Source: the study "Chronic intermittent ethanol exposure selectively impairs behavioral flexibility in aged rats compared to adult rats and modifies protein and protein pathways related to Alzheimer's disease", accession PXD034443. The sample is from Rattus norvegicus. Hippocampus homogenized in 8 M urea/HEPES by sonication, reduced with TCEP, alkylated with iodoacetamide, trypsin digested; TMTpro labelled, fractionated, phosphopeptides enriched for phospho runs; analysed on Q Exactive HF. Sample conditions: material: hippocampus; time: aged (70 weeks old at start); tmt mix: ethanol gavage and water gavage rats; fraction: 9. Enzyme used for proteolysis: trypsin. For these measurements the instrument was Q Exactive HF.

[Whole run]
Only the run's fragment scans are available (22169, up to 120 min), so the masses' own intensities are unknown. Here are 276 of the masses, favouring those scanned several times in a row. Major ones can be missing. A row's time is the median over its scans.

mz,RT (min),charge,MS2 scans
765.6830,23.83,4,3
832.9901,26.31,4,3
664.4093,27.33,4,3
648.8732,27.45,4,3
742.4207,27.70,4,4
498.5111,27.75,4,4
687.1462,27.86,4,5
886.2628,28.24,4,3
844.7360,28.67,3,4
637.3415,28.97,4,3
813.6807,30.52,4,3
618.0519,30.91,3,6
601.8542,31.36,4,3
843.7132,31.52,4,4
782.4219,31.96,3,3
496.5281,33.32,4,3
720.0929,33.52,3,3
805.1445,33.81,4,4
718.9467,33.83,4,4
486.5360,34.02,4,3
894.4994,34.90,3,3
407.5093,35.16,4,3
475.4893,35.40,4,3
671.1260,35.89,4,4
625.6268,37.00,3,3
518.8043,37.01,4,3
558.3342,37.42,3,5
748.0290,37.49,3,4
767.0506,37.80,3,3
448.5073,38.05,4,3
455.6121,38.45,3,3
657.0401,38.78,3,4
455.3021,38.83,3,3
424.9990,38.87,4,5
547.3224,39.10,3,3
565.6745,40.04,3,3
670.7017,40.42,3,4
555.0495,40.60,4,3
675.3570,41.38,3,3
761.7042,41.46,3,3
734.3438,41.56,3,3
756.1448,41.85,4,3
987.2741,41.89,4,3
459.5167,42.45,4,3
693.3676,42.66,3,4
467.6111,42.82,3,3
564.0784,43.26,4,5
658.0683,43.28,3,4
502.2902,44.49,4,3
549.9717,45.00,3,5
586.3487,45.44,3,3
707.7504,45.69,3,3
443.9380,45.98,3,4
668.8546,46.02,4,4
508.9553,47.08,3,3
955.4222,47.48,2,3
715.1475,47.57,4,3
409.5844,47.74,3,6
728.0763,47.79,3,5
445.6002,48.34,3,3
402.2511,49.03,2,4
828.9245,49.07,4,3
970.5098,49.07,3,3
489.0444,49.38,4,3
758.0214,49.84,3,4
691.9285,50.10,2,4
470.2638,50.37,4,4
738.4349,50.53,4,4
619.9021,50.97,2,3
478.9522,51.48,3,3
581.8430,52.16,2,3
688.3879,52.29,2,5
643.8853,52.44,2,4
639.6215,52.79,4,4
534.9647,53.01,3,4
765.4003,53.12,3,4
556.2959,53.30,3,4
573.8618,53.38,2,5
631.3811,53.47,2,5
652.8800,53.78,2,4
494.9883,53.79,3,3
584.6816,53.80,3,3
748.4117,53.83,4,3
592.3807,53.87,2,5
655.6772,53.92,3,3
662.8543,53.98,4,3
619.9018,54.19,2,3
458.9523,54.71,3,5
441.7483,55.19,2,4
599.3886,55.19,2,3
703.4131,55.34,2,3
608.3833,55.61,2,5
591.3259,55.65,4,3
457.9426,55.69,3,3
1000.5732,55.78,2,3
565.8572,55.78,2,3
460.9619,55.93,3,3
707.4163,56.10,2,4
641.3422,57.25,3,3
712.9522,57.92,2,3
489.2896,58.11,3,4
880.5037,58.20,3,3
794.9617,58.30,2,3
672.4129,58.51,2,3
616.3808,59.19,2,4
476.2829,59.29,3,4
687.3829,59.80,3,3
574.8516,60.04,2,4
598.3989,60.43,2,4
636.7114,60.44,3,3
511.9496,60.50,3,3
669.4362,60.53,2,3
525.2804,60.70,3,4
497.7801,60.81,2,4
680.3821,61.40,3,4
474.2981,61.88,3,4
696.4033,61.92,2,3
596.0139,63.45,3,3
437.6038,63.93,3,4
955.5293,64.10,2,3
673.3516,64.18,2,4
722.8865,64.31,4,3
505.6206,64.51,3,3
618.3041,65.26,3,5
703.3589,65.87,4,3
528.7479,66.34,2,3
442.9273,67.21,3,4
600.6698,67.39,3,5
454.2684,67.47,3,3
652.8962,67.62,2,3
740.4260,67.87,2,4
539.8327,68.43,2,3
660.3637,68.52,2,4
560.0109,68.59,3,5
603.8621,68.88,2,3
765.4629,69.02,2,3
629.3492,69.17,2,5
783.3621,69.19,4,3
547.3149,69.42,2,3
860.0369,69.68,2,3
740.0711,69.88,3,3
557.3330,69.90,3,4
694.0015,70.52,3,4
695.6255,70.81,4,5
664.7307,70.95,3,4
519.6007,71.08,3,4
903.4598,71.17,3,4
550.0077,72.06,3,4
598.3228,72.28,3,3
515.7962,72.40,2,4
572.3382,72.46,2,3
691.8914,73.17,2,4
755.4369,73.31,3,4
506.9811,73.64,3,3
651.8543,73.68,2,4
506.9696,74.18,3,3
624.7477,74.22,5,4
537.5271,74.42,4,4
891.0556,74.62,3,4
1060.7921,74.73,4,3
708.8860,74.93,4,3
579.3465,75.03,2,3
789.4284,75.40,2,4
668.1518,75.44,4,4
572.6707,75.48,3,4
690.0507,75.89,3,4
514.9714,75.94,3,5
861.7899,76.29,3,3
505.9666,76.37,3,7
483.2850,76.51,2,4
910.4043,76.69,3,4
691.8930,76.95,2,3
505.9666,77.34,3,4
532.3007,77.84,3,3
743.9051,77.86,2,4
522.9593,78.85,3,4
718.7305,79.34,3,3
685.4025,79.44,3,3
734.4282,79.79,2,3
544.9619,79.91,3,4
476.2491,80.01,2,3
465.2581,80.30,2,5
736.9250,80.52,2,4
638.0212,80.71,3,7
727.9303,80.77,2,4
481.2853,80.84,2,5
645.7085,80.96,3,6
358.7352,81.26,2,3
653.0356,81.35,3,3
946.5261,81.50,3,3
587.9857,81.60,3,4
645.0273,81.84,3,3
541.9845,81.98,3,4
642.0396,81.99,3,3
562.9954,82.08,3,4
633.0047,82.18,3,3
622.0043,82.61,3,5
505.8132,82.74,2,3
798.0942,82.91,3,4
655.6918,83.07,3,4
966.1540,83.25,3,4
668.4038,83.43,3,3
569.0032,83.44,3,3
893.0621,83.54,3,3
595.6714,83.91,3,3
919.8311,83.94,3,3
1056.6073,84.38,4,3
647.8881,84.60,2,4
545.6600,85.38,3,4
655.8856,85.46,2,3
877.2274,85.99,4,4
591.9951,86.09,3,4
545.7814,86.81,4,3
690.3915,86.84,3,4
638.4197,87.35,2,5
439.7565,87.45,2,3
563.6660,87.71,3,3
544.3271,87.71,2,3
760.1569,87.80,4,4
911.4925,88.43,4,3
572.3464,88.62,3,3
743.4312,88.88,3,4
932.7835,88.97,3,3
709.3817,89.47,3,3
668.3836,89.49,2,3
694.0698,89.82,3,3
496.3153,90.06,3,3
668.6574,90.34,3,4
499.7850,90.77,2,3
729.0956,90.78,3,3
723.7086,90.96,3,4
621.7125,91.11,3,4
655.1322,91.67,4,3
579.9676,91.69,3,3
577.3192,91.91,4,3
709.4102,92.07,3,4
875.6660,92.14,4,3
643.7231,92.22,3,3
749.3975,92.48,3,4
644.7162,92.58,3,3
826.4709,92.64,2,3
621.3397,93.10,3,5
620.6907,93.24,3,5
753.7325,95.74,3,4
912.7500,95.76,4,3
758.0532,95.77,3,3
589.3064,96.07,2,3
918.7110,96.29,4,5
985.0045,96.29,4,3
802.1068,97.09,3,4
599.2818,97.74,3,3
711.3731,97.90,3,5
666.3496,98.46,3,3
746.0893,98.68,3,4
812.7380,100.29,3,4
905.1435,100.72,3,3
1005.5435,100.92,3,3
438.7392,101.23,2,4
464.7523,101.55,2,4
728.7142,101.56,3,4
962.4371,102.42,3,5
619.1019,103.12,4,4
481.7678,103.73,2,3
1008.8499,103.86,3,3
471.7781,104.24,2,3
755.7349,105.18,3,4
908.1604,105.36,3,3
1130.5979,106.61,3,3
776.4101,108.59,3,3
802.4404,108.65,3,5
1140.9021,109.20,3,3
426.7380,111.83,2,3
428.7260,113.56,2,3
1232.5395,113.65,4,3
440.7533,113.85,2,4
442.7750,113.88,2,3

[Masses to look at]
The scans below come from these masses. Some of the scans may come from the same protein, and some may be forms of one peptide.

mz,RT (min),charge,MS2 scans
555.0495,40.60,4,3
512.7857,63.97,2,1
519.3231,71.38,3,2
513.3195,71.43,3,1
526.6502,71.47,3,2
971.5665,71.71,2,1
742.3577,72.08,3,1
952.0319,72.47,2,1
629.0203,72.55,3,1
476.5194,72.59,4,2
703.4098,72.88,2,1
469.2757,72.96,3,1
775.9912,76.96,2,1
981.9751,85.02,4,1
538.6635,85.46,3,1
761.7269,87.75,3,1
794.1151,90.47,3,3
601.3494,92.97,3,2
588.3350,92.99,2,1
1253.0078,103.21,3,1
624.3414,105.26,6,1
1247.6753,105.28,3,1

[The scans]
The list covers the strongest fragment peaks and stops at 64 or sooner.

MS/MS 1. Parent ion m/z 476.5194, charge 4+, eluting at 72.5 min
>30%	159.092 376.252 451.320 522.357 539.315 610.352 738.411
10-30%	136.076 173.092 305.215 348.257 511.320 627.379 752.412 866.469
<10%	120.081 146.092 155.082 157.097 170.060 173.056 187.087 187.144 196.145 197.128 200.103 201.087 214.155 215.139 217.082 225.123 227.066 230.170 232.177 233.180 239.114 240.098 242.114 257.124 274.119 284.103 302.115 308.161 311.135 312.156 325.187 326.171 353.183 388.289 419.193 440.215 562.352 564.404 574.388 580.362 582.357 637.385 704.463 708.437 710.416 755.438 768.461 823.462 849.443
Sequences that fit:
* (tmtpro)-AYAQQLTDWAK(tmtpro)	0.99
From: Protein kinase C and casein kinase substrate in neurons protein 1 (Pacsin1, Q9Z0W5)
Peak labels: 451.32 y1+; 539.32 b2+; 610.35 b3+; 159.09 Imm-W; 376.25 b1+; 738.41 b4+; 522.36 y2+; 136.08 Imm-Y; 305.22 tag ion; 866.47 b5+; 348.26 a1+; 511.32 a2+; 197.13 int LT-H2O; 582.36 a3+; 710.42 a4+; 200.10 int AQ; 849.44 b5-NH3+; 708.44 y3+; 274.12 int DW-CO; 217.08 int TD; 823.46 y4+; 257.12 int QQ; 215.14 int LT; 302.12 int DW; 187.14 int LT-CO

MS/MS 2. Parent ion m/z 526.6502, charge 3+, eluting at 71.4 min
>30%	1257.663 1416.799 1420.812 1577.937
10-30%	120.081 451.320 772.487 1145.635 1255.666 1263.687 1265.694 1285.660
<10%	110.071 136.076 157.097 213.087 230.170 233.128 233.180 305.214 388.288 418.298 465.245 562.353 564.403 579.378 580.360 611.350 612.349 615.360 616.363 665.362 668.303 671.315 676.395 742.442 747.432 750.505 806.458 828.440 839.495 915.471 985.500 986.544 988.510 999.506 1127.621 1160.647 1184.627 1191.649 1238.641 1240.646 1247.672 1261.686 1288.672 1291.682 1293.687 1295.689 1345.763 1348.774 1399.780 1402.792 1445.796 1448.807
Sequences that fit:
* (tmtpro)-LSSVDSVLK(tmtpro) with a sodium ion in place of a proton (+21.982 Da); the site is not settled	0.40
* other	0.60
From: Nck-associated protein 1 (Nckap1, P55161), if the peptide is right
Peak labels: 1577.94 p+; 451.32 y1+; 305.21 tag ion; 828.44 b5+; 750.51 y4+; 1160.65 y8+; 418.30 b1+; 915.47 b6+; 1127.62 b8+; 564.40 y2+

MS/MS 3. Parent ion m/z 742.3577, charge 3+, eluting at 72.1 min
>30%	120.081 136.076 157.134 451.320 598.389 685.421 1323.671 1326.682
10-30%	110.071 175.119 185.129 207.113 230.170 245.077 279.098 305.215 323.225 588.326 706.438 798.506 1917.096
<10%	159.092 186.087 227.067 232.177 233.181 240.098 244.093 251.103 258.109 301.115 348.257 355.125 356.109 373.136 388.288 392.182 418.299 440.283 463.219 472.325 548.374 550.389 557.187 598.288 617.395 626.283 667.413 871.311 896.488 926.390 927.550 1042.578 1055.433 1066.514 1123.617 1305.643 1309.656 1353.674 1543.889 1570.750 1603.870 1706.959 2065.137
Sequences that fit:
* ALYDYDGQEQDELSFK(tmtpro)	0.99
From: Protein kinase C and casein kinase substrate in neurons protein 1 (Pacsin1, Q9Z0W5)
Peak labels: 451.32 y1+; 685.42 y3+; 598.39 y2+; 136.08 Imm-Y; 120.08 Imm-F; 157.13 a2+; 798.51 y4+; 185.13 b2+; 305.22 tag ion; 279.10 int YD; 245.08 int DE; 463.22 b4+; 355.13 int EQD-H2O; 251.10 int YD-CO; 557.19 int YDYD; 926.39 b8+; 373.14 int EQD; 667.41 y3-H2O+; 240.10 int QE-H2O; 1042.58 y6+; 1055.43 b9+; 244.09 int QD; 186.09 int GQ; 598.29 a5+; 626.28 b5+; 301.12 int DGQ; 258.11 int QE; 392.18 int LYD; 227.07 int DE-H2O; 927.55 y5+

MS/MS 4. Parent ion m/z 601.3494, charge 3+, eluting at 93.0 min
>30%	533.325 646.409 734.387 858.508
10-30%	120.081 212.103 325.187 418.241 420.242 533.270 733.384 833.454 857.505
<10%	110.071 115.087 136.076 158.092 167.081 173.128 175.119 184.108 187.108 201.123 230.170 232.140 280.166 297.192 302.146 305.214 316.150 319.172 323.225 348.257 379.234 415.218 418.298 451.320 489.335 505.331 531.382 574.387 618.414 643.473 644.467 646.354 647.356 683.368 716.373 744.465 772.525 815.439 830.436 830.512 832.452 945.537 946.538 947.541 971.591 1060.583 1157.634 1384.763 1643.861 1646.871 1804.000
Sequences that fit:
* (tmtpro)-DILPNLVSLDVSGR	0.99
From: Zyg-11 family member B, cell cycle regulator (Zyg11b, F1M8P2)
Peak labels: 646.41 b3+; 533.33 b2+; 212.10 int PN; 733.38 y7+; 420.24 b1+; 418.24 y4+; 533.27 y5+; 857.51 b5+; 325.19 int LPN; 832.45 y8+; 618.41 a3+; 175.12 y1+; 316.15 int SLD; 505.33 a2+; 302.15 y3-NH3+; 319.17 y3+; 646.35 y6+; 305.21 tag ion; 184.11 int PN-CO; 173.13 int SL-CO; 158.09 y1-NH3+; 187.11 int VS; 415.22 int VSLD; 201.12 int SL; 232.14 y2+; 945.54 y9+

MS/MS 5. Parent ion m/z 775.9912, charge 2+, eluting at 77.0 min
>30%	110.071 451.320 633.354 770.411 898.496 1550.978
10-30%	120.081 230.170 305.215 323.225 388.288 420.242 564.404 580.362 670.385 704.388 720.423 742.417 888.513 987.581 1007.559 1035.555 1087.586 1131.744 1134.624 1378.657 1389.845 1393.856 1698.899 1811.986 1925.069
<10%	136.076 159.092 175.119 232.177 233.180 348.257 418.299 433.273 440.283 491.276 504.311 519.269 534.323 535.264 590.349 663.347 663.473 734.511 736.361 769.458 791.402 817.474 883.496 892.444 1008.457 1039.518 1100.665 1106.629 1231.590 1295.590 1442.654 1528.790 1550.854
Sequences that fit: not identified

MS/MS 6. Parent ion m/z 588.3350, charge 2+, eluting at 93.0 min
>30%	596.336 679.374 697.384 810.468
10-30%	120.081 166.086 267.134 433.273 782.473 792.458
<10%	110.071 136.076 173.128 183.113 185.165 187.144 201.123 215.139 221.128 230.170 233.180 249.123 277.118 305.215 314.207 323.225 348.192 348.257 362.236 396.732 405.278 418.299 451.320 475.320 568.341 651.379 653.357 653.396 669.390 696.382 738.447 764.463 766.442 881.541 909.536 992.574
Sequences that fit:
* (tmtpro)-GAYTLVTF	0.99
From: Lysosomal alpha-glucosidase (Gaa, Q6P7A9)
Peak labels: 697.38 b4+; 679.37 b4-H2O+; 810.47 b5+; 596.34 b3+; 267.13 y2+; 166.09 y1+; 433.27 b2+; 792.46 b5-H2O+; 782.47 a5+; 120.08 Imm-F; 201.12 int VT; 136.08 Imm-Y; 909.54 b6+; 669.39 a4+; 568.34 a3+; 249.12 y2-H2O+; 362.24 b1+; 173.13 int VT-CO; 881.54 a6+; 305.22 tag ion; 405.28 a2+; 348.19 y3-H2O+; 187.14 int TL-CO; 314.21 int TLV; 992.57 b7-H2O+; 183.11 int VT-H2O; 215.14 int TL

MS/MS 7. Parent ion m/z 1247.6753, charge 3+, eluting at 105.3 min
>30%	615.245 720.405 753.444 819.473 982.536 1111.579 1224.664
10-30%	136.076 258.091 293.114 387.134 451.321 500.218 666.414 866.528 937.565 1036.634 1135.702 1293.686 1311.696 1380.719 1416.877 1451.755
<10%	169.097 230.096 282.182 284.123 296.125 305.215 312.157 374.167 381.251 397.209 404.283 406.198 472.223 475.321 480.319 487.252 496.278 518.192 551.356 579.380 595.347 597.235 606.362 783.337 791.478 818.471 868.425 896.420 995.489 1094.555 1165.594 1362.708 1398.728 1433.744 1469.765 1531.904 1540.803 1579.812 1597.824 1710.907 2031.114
Sequences that fit:
* (tmtpro)-VAMNVYELSSAAGLPC(cam)EIDPALVVALSSQK(tmtpro)	0.99
From: Nck-associated protein 1 (Nckap1, P55161)
Peak labels: 1111.58 b7+; 819.47 b5+; 982.54 b6+; 1224.66 b8+; 615.25 int PC(cam)EID; 753.44 y4+; 720.41 b4+; 1311.70 b9+; 937.57 y6+; 1451.76 b11-H2O+; 387.13 int PC(cam)E; 1036.63 y7+; 136.08 Imm-Y; 1416.88 y11+; 451.32 y1+; 666.41 y3+; 866.53 y5+; 293.11 int YE; 500.22 int LPC(cam)E; 1293.69 b9-H2O+; 258.09 int PC(cam); 1135.70 y8+; 1380.72 b10-H2O+; 579.38 y2+; 404.28 b1+; 606.36 b3+; 1597.82 b13+; 1540.80 b12+; 1094.56 b7-NH3+; 475.32 b2+; 2031.11 y16+; 381.25 int PALV; 1531.90 y12+; 282.18 int PAL; 791.48 a5+; 1710.91 b14+; 551.36 int PALVVA; 1469.77 b11+; 397.21 int IDPA; 169.10 int PA; 230.10 int PC(cam)-CO; 480.32 int PALVV; 518.19 int C(cam)EID; 284.12 int DPA; 1398.73 b10+; 1579.81 b13-H2O+; 305.22 tag ion; 406.20 int YEL

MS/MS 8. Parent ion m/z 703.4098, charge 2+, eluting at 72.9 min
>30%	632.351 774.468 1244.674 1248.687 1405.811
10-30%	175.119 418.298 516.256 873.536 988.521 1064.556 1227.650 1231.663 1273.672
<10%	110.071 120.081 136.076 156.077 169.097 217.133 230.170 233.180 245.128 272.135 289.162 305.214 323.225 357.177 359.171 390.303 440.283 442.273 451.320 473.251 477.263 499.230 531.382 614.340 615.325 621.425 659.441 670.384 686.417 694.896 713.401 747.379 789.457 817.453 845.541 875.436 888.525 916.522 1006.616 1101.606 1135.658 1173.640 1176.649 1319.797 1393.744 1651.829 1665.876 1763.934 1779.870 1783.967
Sequences that fit:
* (tmtpro)-ILQDVPFNR	0.99
From: Zyg-11 family member B, cell cycle regulator (Zyg11b, F1M8P2)
Peak labels: 1405.81 p+; 632.35 y5+; 774.47 b4+; 988.52 y8+; 418.30 b1+; 873.54 b5+; 175.12 y1+; 516.26 y4-NH3+; 305.21 tag ion; 390.30 a1+; 531.38 b2+; 615.33 y5-NH3+; 875.44 y7+; 747.38 y6+; 272.14 y2-NH3+; 659.44 b3+; 120.08 Imm-F; 359.17 int PFN; 845.54 a5+; 694.90 p-NH3++; 357.18 int LQD; 289.16 y2+

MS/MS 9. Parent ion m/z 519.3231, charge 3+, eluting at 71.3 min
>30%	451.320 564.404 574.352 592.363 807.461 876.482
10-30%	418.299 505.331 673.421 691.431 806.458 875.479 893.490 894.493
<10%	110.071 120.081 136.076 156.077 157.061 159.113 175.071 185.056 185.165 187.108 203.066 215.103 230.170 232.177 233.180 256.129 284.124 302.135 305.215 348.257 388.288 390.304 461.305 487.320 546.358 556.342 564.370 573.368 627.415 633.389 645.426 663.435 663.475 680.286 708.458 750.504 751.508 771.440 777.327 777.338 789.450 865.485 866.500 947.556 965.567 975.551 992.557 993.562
Sequences that fit:
* (tmtpro)-LSSVDSVLK(tmtpro)	0.99
From: Nck-associated protein 1 (Nckap1, P55161)
Peak labels: 564.40 y2+; 451.32 y1+; 592.36 b3+; 574.35 b3-H2O+; 691.43 b4+; 875.48 b6-H2O+; 418.30 b1+; 806.46 b5+; 505.33 b2+; 893.49 b6+; 673.42 b4-H2O+; 305.22 tag ion; 159.11 int SV-CO; 663.44 a4+; 284.12 int SVD-H2O; 487.32 b2-H2O+; 564.37 a3+; 663.48 y3+; 185.06 int DS-H2O; 390.30 a1+; 215.10 int VD; 302.14 int SVD; 187.11 int SV; 203.07 int DS; 175.07 int SS; 750.50 y4+; 157.06 int SS-H2O; 992.56 b7+

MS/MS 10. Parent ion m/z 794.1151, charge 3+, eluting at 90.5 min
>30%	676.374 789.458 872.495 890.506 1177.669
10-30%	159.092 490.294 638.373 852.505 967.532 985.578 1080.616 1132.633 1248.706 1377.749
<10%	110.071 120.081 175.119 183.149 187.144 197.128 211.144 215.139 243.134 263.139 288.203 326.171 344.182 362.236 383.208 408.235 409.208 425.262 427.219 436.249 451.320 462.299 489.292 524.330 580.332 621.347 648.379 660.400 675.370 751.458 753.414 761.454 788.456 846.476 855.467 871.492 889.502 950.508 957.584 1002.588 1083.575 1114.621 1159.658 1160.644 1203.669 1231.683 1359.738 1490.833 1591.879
Sequences that fit:
* (tmtpro)-GQWLTLEAPLDTINVHLR	0.99
From: Lysosomal alpha-glucosidase (Gaa, Q6P7A9)
Peak labels: 1177.67 y10+; 872.50 b5-H2O+; 676.37 b3+; 890.51 b5+; 789.46 b4+; 967.53 y8+; 852.51 y7+; 490.29 b2+; 1248.71 y11+; 1080.62 y9+; 1132.63 b7+; 1377.75 y12+; 159.09 Imm-W; 638.37 y5+; 985.58 b6-H2O+; 215.14 int LT; 183.15 int PL-CO; 1203.67 b8+; 751.46 y6+; 187.14 int LT-CO; 648.38 a3+; 425.26 y3+; 243.13 int LE; 1160.64 y10-NH3+; 326.17 int PLD; 1490.83 y13+; 1591.88 y14+; 175.12 y1+; 197.13 int LT-H2O; 344.18 int TLE; 1359.74 y12-H2O+; 524.33 y4+; 110.07 Imm-H; 211.14 int PL; 1114.62 b7-H2O+; 288.20 y2+; 950.51 y8-NH3+; 1159.66 y10-H2O+; 362.24 b1+; 427.22 int PLDT; 408.24 y3-NH3+; 621.35 y5-NH3+; 580.33 y10-H2O++; 1231.68 y11-NH3+; 462.30 a2+

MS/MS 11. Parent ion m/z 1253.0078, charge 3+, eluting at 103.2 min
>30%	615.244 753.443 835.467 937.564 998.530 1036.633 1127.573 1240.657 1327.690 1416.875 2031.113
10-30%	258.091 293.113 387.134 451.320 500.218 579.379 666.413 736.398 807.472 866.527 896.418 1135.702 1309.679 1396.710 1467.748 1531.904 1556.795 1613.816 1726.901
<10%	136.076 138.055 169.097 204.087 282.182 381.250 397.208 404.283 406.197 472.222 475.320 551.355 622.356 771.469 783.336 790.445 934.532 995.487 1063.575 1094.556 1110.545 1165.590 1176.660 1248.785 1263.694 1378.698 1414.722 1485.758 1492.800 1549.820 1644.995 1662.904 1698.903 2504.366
Against scan 7, the neutral mass is about 16.00 Da heavier. The peaks in common include scan 7's y4+, y5+, y6+, y7+, y8+, y11+, y12+ and y16+. Shifted by that mass: that scan's b3+ to 622.36, b4+ to 736.40, b5+ to 835.47, b6+ to 998.53, b7+ to 1127.57.
Sequences that fit:
* (tmtpro)-VAM(ox)NVYELSSAAGLPC(cam)EIDPALVVALSSQK(tmtpro)	0.99
From: Nck-associated protein 1 (Nckap1, P55161)
Peak labels: 835.47 b5+; 1127.57 b7+; 1240.66 b8+; 998.53 b6+; 1416.88 y11+; 615.24 int PC(cam)EID; 753.44 y4+; 937.56 y6+; 1036.63 y7+; 2031.11 y16+; 1327.69 b9+; 1467.75 b11-H2O+; 1726.90 b14+; 1135.70 y8+; 866.53 y5+; 736.40 b4+; 1613.82 b13+; 387.13 int PC(cam)E; 451.32 y1+; 666.41 y3+; 1531.90 y12+; 807.47 a5+; 1556.80 b12+; 500.22 int LPC(cam)E; 293.11 int YE; 1309.68 b9-H2O+; 258.09 int PC(cam); 1396.71 b10-H2O+; 579.38 y2+; 1485.76 b11+; 1248.79 y9+; 1063.58 b7-CH4SO+; 404.28 b1+; 282.18 int PAL; 1176.66 b8-CH4SO+; 136.08 Imm-Y; 622.36 b3+; 771.47 b5-CH4SO+; 1549.82 b13-CH4SO+; 1662.90 b14-CH4SO+; 381.25 int PALV; 1698.90 a14+; 1414.72 b10+; 1645.00 y13+; 475.32 b2+; 1492.80 b12-CH4SO+; 406.20 int YEL; 551.36 int PALVVA; 934.53 b6-CH4SO+; 1263.69 b9-CH4SO+; 1110.55 b7-NH3+; 169.10 int PA; 397.21 int IDPA

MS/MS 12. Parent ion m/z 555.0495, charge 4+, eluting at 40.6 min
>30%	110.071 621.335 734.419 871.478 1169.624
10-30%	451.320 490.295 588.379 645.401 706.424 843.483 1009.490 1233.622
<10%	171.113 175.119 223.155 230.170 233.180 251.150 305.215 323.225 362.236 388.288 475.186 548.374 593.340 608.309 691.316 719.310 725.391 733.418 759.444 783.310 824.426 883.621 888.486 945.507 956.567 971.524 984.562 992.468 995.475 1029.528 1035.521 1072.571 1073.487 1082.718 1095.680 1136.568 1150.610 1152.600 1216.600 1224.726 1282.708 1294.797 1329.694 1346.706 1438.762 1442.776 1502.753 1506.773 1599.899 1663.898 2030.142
Sequences that fit:
* (tmtpro)-GQMLHIPTM(ox)ENGHK(tmtpro)	0.99
From: Branched-chain-amino-acid aminotransferase, cytosolic (Bcat1, P54690)
Peak labels: 110.07 Imm-H; 734.42 b4+; 621.34 b3+; 871.48 b5+; 1169.62 y8-CH4SO+; 451.32 y1+; 1233.62 y8+; 490.30 b2+; 588.38 y2+; 843.48 a5+; 645.40 y3+; 706.42 a4+; 984.56 b6+; 223.16 int LH-CO; 759.44 y4+; 305.22 tag ion; 971.52 y6-CH4SO+; 251.15 int LH; 593.34 a3+; 1282.71 y9-CH4SO+; 1216.60 y8-NH3+; 1072.57 y7-CH4SO+; 1136.57 y7+; 888.49 y5+; 956.57 a6+; 1663.90 y12-CH4SO+; 1346.71 y9+; 1035.52 y6+; 608.31 y8-H2O++; 362.24 b1+; 1329.69 b9+; 475.19 int PTM(ox)E

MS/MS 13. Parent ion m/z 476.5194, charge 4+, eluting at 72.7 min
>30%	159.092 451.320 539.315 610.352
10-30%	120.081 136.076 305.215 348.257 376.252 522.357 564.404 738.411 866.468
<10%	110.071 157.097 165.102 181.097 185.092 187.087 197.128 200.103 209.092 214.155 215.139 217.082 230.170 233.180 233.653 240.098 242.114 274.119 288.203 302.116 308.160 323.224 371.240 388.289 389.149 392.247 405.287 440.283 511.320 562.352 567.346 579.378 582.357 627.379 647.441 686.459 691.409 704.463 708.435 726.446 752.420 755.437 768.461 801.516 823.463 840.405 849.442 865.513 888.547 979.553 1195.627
The same precursor as scan 1 and at about the same time. The peaks in common include scan 1's b2+, b3+, b4+, b5+, y1+, y2+, y3+ and y4+.
Sequences that fit:
* (tmtpro)-AYAQQLTDWAK(tmtpro)	0.99
From: Protein kinase C and casein kinase substrate in neurons protein 1 (Pacsin1, Q9Z0W5)
Peak labels: 451.32 y1+; 539.32 b2+; 610.35 b3+; 159.09 Imm-W; 738.41 b4+; 376.25 b1+; 522.36 y2+; 866.47 b5+; 136.08 Imm-Y; 348.26 a1+; 305.22 tag ion; 511.32 a2+; 197.13 int LT-H2O; 708.44 y3+; 200.10 int AQ; 849.44 b5-NH3+; 691.41 y3-NH3+; 302.12 int DW; 215.14 int LT; 1195.63 b8+; 582.36 a3+; 979.55 b6+; 823.46 y4+; 274.12 int DW-CO; 217.08 int TD

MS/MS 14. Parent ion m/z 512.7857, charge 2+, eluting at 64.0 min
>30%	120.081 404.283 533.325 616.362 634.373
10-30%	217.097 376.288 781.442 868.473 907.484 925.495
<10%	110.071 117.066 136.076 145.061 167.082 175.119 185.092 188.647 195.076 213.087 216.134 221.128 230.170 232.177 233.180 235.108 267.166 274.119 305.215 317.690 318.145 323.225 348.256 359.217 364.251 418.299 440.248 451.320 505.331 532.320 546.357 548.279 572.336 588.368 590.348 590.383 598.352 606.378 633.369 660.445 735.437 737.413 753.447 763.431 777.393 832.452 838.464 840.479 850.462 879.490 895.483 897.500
Sequences that fit: no peptide assigned

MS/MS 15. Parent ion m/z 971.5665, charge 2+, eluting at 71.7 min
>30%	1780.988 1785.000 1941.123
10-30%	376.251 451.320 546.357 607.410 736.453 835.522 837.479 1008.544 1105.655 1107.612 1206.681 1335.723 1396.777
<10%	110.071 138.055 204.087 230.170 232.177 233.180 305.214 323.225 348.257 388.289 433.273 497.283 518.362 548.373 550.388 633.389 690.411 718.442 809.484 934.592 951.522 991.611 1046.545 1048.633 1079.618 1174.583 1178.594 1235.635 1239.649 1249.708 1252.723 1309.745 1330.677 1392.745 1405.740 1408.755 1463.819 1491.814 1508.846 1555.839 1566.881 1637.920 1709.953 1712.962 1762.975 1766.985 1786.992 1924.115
Sequences that fit:
* (tmtpro)-AGISGFGGGVVEGVK(tmtpro)	0.99
From: Transmembrane and coiled-coil domain family 2 (Tmcc2, D3ZE26)
Peak labels: 451.32 y1+; 607.41 y3+; 1107.61 b10+; 736.45 y4+; 546.36 b3+; 1335.72 b12+; 1206.68 b11+; 376.25 b1+; 835.52 y5+; 1008.54 b9+; 1105.66 y9+; 1396.78 y12+; 837.48 b6+; 433.27 b2+; 633.39 b4+; 1491.81 b14+; 1309.75 y11+; 690.41 b5+; 1566.88 y14+; 518.36 a3+; 1392.75 b13+; 305.21 tag ion; 809.48 a6+; 1079.62 a10+; 1048.63 y8+; 951.52 b8+; 991.61 y7+; 348.26 a1+; 550.39 y2+; 1252.72 y10+; 718.44 y4-H2O+; 1463.82 a14+; 934.59 y6+

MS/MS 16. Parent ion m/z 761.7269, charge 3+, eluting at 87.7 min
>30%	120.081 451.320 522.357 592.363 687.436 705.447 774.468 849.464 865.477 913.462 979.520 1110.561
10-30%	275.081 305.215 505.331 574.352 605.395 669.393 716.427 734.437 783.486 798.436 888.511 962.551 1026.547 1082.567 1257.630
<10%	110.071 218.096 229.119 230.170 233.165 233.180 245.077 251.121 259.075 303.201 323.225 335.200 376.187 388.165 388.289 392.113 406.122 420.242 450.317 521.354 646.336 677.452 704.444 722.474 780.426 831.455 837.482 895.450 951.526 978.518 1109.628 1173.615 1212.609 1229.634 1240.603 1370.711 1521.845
Sequences that fit:
* (tmtpro)-SLSLC(cam)NMFLDEM(ox)AK(tmtpro)	0.99
From: Nck-associated protein 1 (Nckap1, P55161)
Peak labels: 979.52 b6+; 705.45 b4+; 1110.56 b7+; 522.36 y2+; 451.32 y1+; 592.36 b3+; 865.48 b5+; 120.08 Imm-F; 849.46 y5-CH4SO+; 687.44 b4-H2O+; 913.46 y5+; 275.08 int C(cam)N; 574.35 b3-H2O+; 669.39 y3+; 505.33 b2+; 605.40 y3-CH4SO+; 962.55 y6-CH4SO+; 1257.63 b8+; 1026.55 y6+; 734.44 y4-CH4SO+; 798.44 y4+; 1082.57 a7+; 305.22 tag ion; 837.48 a5+; 677.45 a4+; 951.53 a6+; 780.43 y4-H2O+; 1173.62 y7+; 1229.63 a8+; 376.19 int FLD; 245.08 int DE; 1240.60 b8-NH3+; 303.20 y3-CH4SO++; 392.11 int DEM(ox); 335.20 y3++; 895.45 y5-H2O+; 229.12 int LD; 406.12 int C(cam)NM; 388.17 int LC(cam)N; 1370.71 b9+

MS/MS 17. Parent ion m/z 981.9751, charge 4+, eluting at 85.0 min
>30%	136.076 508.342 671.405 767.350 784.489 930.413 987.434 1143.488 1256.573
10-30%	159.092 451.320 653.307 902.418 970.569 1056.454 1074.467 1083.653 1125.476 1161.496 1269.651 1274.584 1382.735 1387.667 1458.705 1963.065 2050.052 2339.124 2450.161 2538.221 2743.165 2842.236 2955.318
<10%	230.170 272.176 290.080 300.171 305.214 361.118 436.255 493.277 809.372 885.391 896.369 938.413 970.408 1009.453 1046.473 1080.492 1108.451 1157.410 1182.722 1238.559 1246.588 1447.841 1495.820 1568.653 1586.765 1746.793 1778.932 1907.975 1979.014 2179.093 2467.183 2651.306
Sequences that fit:
* (tmtpro)-MGC(cam)NYGSSLLAQC(cam)EAAENGC(cam)HQVLWLYGK(tmtpro)	0.99
From: Branched-chain-amino-acid aminotransferase, cytosolic (Bcat1, P54690)
Peak labels: 671.41 y3+; 508.34 y2+; 930.41 b5+; 1143.49 b8-H2O+; 767.35 b4+; 987.43 b6+; 784.49 y4+; 136.08 Imm-Y; 1256.57 b9-H2O+; 970.57 y5+; 1387.67 b10+; 1274.58 b9+; 159.09 Imm-W; 1161.50 b8+; 1074.47 b7+; 1083.65 y6+; 451.32 y1+; 902.42 a5+; 2955.32 b24+; 1458.71 b11+; 2538.22 y19+; 2339.12 y17+; 2842.24 b23+; 1056.45 b7-H2O+; 653.31 b3+; 2450.16 y18-NH3+; 2743.17 b22+; 2050.05 y15+; 436.26 b1+; 1979.01 y14+; 272.18 int LW-CO; 1746.79 b13+; 300.17 int LW; 2179.09 y16+; 1182.72 y7+; 1778.93 y12+; 2467.18 y18+; 361.12 int C(cam)EA; 2651.31 y20+; 970.41 b6-NH3+; 1586.77 b12+; 493.28 b2+; 1246.59 a9+; 1447.84 y9+; 305.21 tag ion; 1907.98 y13+; 290.08 int C(cam)E; 1046.47 a7+

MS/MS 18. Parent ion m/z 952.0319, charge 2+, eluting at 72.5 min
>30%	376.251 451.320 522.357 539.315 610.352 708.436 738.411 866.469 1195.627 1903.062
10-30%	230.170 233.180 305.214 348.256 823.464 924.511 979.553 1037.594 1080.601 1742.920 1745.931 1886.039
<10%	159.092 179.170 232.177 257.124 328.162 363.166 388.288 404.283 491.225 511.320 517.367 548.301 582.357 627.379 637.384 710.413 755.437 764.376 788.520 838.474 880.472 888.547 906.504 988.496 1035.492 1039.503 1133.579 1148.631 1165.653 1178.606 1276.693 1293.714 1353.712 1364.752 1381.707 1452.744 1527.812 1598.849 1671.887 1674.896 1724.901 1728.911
The same neutral mass as scan 1, in a different charge state and at about the same time. Recurring here: that scan's b2+, b3+, b4+, b5+, y1+, y2+, y3+ and y4+.
Sequences that fit:
* (tmtpro)-AYAQQLTDWAK(tmtpro)	0.99
From: Protein kinase C and casein kinase substrate in neurons protein 1 (Pacsin1, Q9Z0W5)
Peak labels: 1903.06 p+; 451.32 y1+; 376.25 b1+; 708.44 y3+; 539.32 b2+; 866.47 b5+; 610.35 b3+; 522.36 y2+; 738.41 b4+; 1195.63 b8+; 924.51 y5+; 979.55 b6+; 305.21 tag ion; 823.46 y4+; 1037.59 y6+; 348.26 a1+; 1080.60 b7+; 511.32 a2+; 1165.65 y7+; 1452.74 b10+; 1381.71 b9+; 838.47 a5+; 710.41 a4+; 1364.75 y9+; 582.36 a3+; 1353.71 a9+; 1293.71 y8+; 1527.81 y10+; 1148.63 y7-NH3+; 159.09 Imm-W; 1178.61 b8-NH3+; 1276.69 y8-NH3+; 491.23 int YAQQ; 328.16 int AQQ; 363.17 int YAQ; 257.12 int QQ; 906.50 y5-H2O+

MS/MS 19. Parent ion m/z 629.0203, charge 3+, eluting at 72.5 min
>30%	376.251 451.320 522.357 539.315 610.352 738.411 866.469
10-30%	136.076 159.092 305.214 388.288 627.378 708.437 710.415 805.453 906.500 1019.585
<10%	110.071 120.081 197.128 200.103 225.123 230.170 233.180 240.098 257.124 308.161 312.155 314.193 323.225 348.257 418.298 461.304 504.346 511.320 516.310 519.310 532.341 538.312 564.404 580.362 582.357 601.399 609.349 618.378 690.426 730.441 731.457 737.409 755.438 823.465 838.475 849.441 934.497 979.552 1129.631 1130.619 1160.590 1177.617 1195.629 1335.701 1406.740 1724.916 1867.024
Relative to scan 1, the neutral mass is about 18.01 Da lighter. Shared peaks include scan 1's b1+, b2+, b3+, b4+, b5+, y1+, y2+ and y3+. Moved by the same mass: scan 1's y4+ to 805.45.
Sequences that fit:
* (tmtpro)-AYAQQLTD(-h2o)WAK(tmtpro)	0.55
* (tmtpro)-AYAQQLT(-h2o)DWAK(tmtpro)	0.35
These differ only in where the modification sits.
From: Protein kinase C and casein kinase substrate in neurons protein 1 (Pacsin1, Q9Z0W5)
Peak labels (first sequence): 610.35 b3+; 539.32 b2+; 738.41 b4+; 451.32 y1+; 866.47 b5+; 522.36 y2+; 376.25 b1+; 305.21 tag ion; 159.09 Imm-W; 906.50 y5+; 708.44 y3+; 136.08 Imm-Y; 805.45 y4+; 1019.59 y6+; 710.42 a4+; 200.10 int AQ; 582.36 a3+; 511.32 a2+; 838.48 a5+; 504.35 y2-H2O+; 849.44 b5-NH3+; 348.26 a1+; 257.12 int QQ; 690.43 y3-H2O+; 979.55 b6+; 1177.62 b8+; 1160.59 b8-NH3+; 1129.63 y7-H2O+; 1130.62 y7-NH3+; 312.16 int LTD(-h2o)

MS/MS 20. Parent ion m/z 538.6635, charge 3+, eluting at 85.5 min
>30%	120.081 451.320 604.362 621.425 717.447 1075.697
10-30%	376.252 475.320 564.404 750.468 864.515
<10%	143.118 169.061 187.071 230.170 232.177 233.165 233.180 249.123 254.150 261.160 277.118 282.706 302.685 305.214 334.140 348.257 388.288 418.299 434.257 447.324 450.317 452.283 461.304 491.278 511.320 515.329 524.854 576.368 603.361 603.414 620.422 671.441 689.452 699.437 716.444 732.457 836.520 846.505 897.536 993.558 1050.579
Sequences that fit:
* (tmtpro)-AVELFEGLK(tmtpro)	0.99
From: Branched-chain-amino-acid aminotransferase, cytosolic (Bcat1, P54690)
Peak labels: 604.36 b3+; 120.08 Imm-F; 717.45 b4+; 451.32 y1+; 621.43 y3+; 475.32 b2+; 750.47 y4+; 864.52 b5+; 564.40 y2+; 376.25 b1+; 277.12 int FE; 689.45 a4+; 1050.58 b7+; 732.46 y4-H2O+; 305.21 tag ion; 576.37 a3+; 249.12 int FE-CO; 334.14 int FEG; 699.44 b4-H2O+; 897.54 y5+; 836.52 a5+; 993.56 b6+; 348.26 a1+; 233.17 int LF-CO; 187.07 int EG; 846.51 b5-H2O+; 282.71 y2++; 169.06 int EG-H2O; 447.32 a2+; 261.16 int LF; 603.41 y3-H2O+

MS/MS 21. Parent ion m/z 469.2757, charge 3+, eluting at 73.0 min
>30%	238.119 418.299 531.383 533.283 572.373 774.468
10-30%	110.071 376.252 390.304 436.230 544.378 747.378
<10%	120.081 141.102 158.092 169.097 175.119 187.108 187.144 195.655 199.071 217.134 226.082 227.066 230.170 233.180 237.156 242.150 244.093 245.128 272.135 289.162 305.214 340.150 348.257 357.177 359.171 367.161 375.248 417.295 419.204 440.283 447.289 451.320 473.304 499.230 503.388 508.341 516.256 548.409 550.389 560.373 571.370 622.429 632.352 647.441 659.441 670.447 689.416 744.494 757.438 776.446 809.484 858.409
The same neutral mass as scan 8, in a different charge state and at about the same time. Recurring here: that scan's b1+, b2+, b3+, b4+, y1+, y2+, y5+ and y6+.
Sequences that fit:
* (tmtpro)-ILQDVPFNR	0.99
From: Zyg-11 family member B, cell cycle regulator (Zyg11b, F1M8P2)
Peak labels: 533.28 y4+; 418.30 b1+; 774.47 b4+; 531.38 b2+; 436.23 y3+; 390.30 a1+; 747.38 y6+; 516.26 y4-NH3+; 305.21 tag ion; 632.35 y5+; 175.12 y1+; 120.08 Imm-F; 659.44 b3+; 757.44 b4-NH3+; 217.13 int PF-CO; 244.09 int QD; 272.14 y2-NH3+; 289.16 y2+; 245.13 int PF; 357.18 int LQD; 359.17 int PFN; 419.20 y3-NH3+; 242.15 int LQ; 158.09 y1-NH3+; 503.39 a2+; 858.41 y7-NH3+

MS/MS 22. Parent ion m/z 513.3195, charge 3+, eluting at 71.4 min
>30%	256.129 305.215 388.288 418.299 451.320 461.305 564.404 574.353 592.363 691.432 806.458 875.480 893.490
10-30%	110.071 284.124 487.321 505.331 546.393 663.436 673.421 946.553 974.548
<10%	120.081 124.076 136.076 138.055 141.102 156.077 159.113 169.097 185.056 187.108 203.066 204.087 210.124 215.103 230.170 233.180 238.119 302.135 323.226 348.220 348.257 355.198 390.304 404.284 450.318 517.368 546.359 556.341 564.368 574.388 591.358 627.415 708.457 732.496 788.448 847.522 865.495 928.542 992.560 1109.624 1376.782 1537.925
Sequences that fit: no reliable match

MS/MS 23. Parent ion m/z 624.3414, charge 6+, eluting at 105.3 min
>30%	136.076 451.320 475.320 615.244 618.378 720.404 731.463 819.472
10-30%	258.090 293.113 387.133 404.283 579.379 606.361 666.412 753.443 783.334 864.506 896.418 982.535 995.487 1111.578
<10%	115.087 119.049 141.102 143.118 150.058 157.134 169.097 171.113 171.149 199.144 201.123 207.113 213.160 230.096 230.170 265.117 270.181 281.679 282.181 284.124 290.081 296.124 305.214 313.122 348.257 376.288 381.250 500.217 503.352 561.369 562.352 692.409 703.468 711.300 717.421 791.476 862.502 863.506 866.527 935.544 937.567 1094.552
The same neutral mass as scan 7, at another charge and at about the same time. Recurring here: that scan's b6+, b7+, y1+, y2+, y3+, y4+, y5+ and y6+.
Sequences that fit:
* (tmtpro)-VAMNVYELSSAAGLPC(cam)EIDPALVVALSSQK(tmtpro)	0.90
From: Nck-associated protein 1 (Nckap1, P55161)
Peak labels: 136.08 Imm-Y; 720.40 b4+; 819.47 b5+; 451.32 y1+; 475.32 b2+; 615.24 int PC(cam)EID; 404.28 b1+; 606.36 b3+; 1111.58 b7+; 753.44 y4+; 982.54 b6+; 387.13 int PC(cam)E; 293.11 int YE; 666.41 y3+; 258.09 int PC(cam); 579.38 y2+; 305.21 tag ion; 562.35 y2-NH3+; 500.22 int LPC(cam)E; 282.18 int PAL; 376.29 a1+; 169.10 int PA; 1094.55 b7-NH3+; 791.48 a5+; 866.53 y5+; 284.12 int DPA; 265.12 int YE-CO; 199.14 int VV; 230.10 int PC(cam)-CO; 692.41 a4+; 171.11 int GL; 381.25 int PALV; 561.37 y2-H2O+; 270.18 int VVA; 937.57 y6+; 171.15 int VV-CO; 143.12 int GL-CO; 213.16 int LV; 290.08 int C(cam)E; 201.12 int LS; 141.10 int PA-CO; 281.68 y2-NH3++

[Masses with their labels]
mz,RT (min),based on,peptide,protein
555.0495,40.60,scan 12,(tmtpro)-GQMLHIPTM(ox)ENGHK(tmtpro),Bcat1
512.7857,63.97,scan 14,unknown,-
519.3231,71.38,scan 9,(tmtpro)-LSSVDSVLK(tmtpro),Nckap1
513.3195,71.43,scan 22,unknown,-
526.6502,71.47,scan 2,"(tmtpro)-LSSVDSVLK(tmtpro) and a sodium ion in place of a proton (+21.982 Da), position not fixed by the fragments (only a guess)","Nckap1, if the peptide is right"
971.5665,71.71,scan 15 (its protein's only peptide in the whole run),(tmtpro)-AGISGFGGGVVEGVK(tmtpro),Tmcc2 (rests on one peptide)
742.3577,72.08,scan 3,ALYDYDGQEQDELSFK(tmtpro),Pacsin1
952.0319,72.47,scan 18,(tmtpro)-AYAQQLTDWAK(tmtpro),Pacsin1
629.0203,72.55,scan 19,(tmtpro)-AYAQQLTD(-h2o)WAK(tmtpro) (site uncertain),Pacsin1
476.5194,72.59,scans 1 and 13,(tmtpro)-AYAQQLTDWAK(tmtpro),Pacsin1
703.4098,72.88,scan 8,(tmtpro)-ILQDVPFNR,Zyg11b
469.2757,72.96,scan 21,(tmtpro)-ILQDVPFNR,Zyg11b
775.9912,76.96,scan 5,unknown,-
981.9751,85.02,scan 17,(tmtpro)-MGC(cam)NYGSSLLAQC(cam)EAAENGC(cam)HQVLWLYGK(tmtpro),Bcat1
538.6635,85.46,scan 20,(tmtpro)-AVELFEGLK(tmtpro),Bcat1
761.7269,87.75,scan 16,(tmtpro)-SLSLC(cam)NMFLDEM(ox)AK(tmtpro),Nckap1
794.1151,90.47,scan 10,(tmtpro)-GQWLTLEAPLDTINVHLR,Gaa
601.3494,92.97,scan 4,(tmtpro)-DILPNLVSLDVSGR,Zyg11b
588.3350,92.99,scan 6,(tmtpro)-GAYTLVTF,Gaa
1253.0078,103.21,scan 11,(tmtpro)-VAM(ox)NVYELSSAAGLPC(cam)EIDPALVVALSSQK(tmtpro),Nckap1
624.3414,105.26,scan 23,(tmtpro)-VAMNVYELSSAAGLPC(cam)EIDPALVVALSSQK(tmtpro),Nckap1
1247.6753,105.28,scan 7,(tmtpro)-VAMNVYELSSAAGLPC(cam)EIDPALVVALSSQK(tmtpro),Nckap1

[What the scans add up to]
- Scans 1, 3, 13, 18 and 19: 2 peptides of Protein kinase C and casein kinase substrate in neurons protein 1 (Pacsin1, Q9Z0W5). These scans cover residues 52-62 and 389-404 of its 441 residues.
- Scans 4, 8 and 21: 2 peptides of Zyg-11 family member B, cell cycle regulator (Zyg11b, F1M8P2). These scans cover residues 263-276 and 437-445 of its 744 residues.
- Scans 6 and 10: 2 peptides of Lysosomal alpha-glucosidase (Gaa, Q6P7A9). These scans cover residues 803-820 and 872-879 of its 953 residues.
- Scans 7, 9, 11, 16 and 23: 3 peptides of Nck-associated protein 1 (Nckap1, P55161). These scans cover residues 595-608, 897-905 and 954-983 of its 1128 residues. Scan 2 may belong here too.
- Scans 12, 17 and 20: 3 peptides of Branched-chain-amino-acid aminotransferase, cytosolic (Bcat1, P54690). These scans cover residues 116-124, 248-276 and 372-385 of its 411 residues.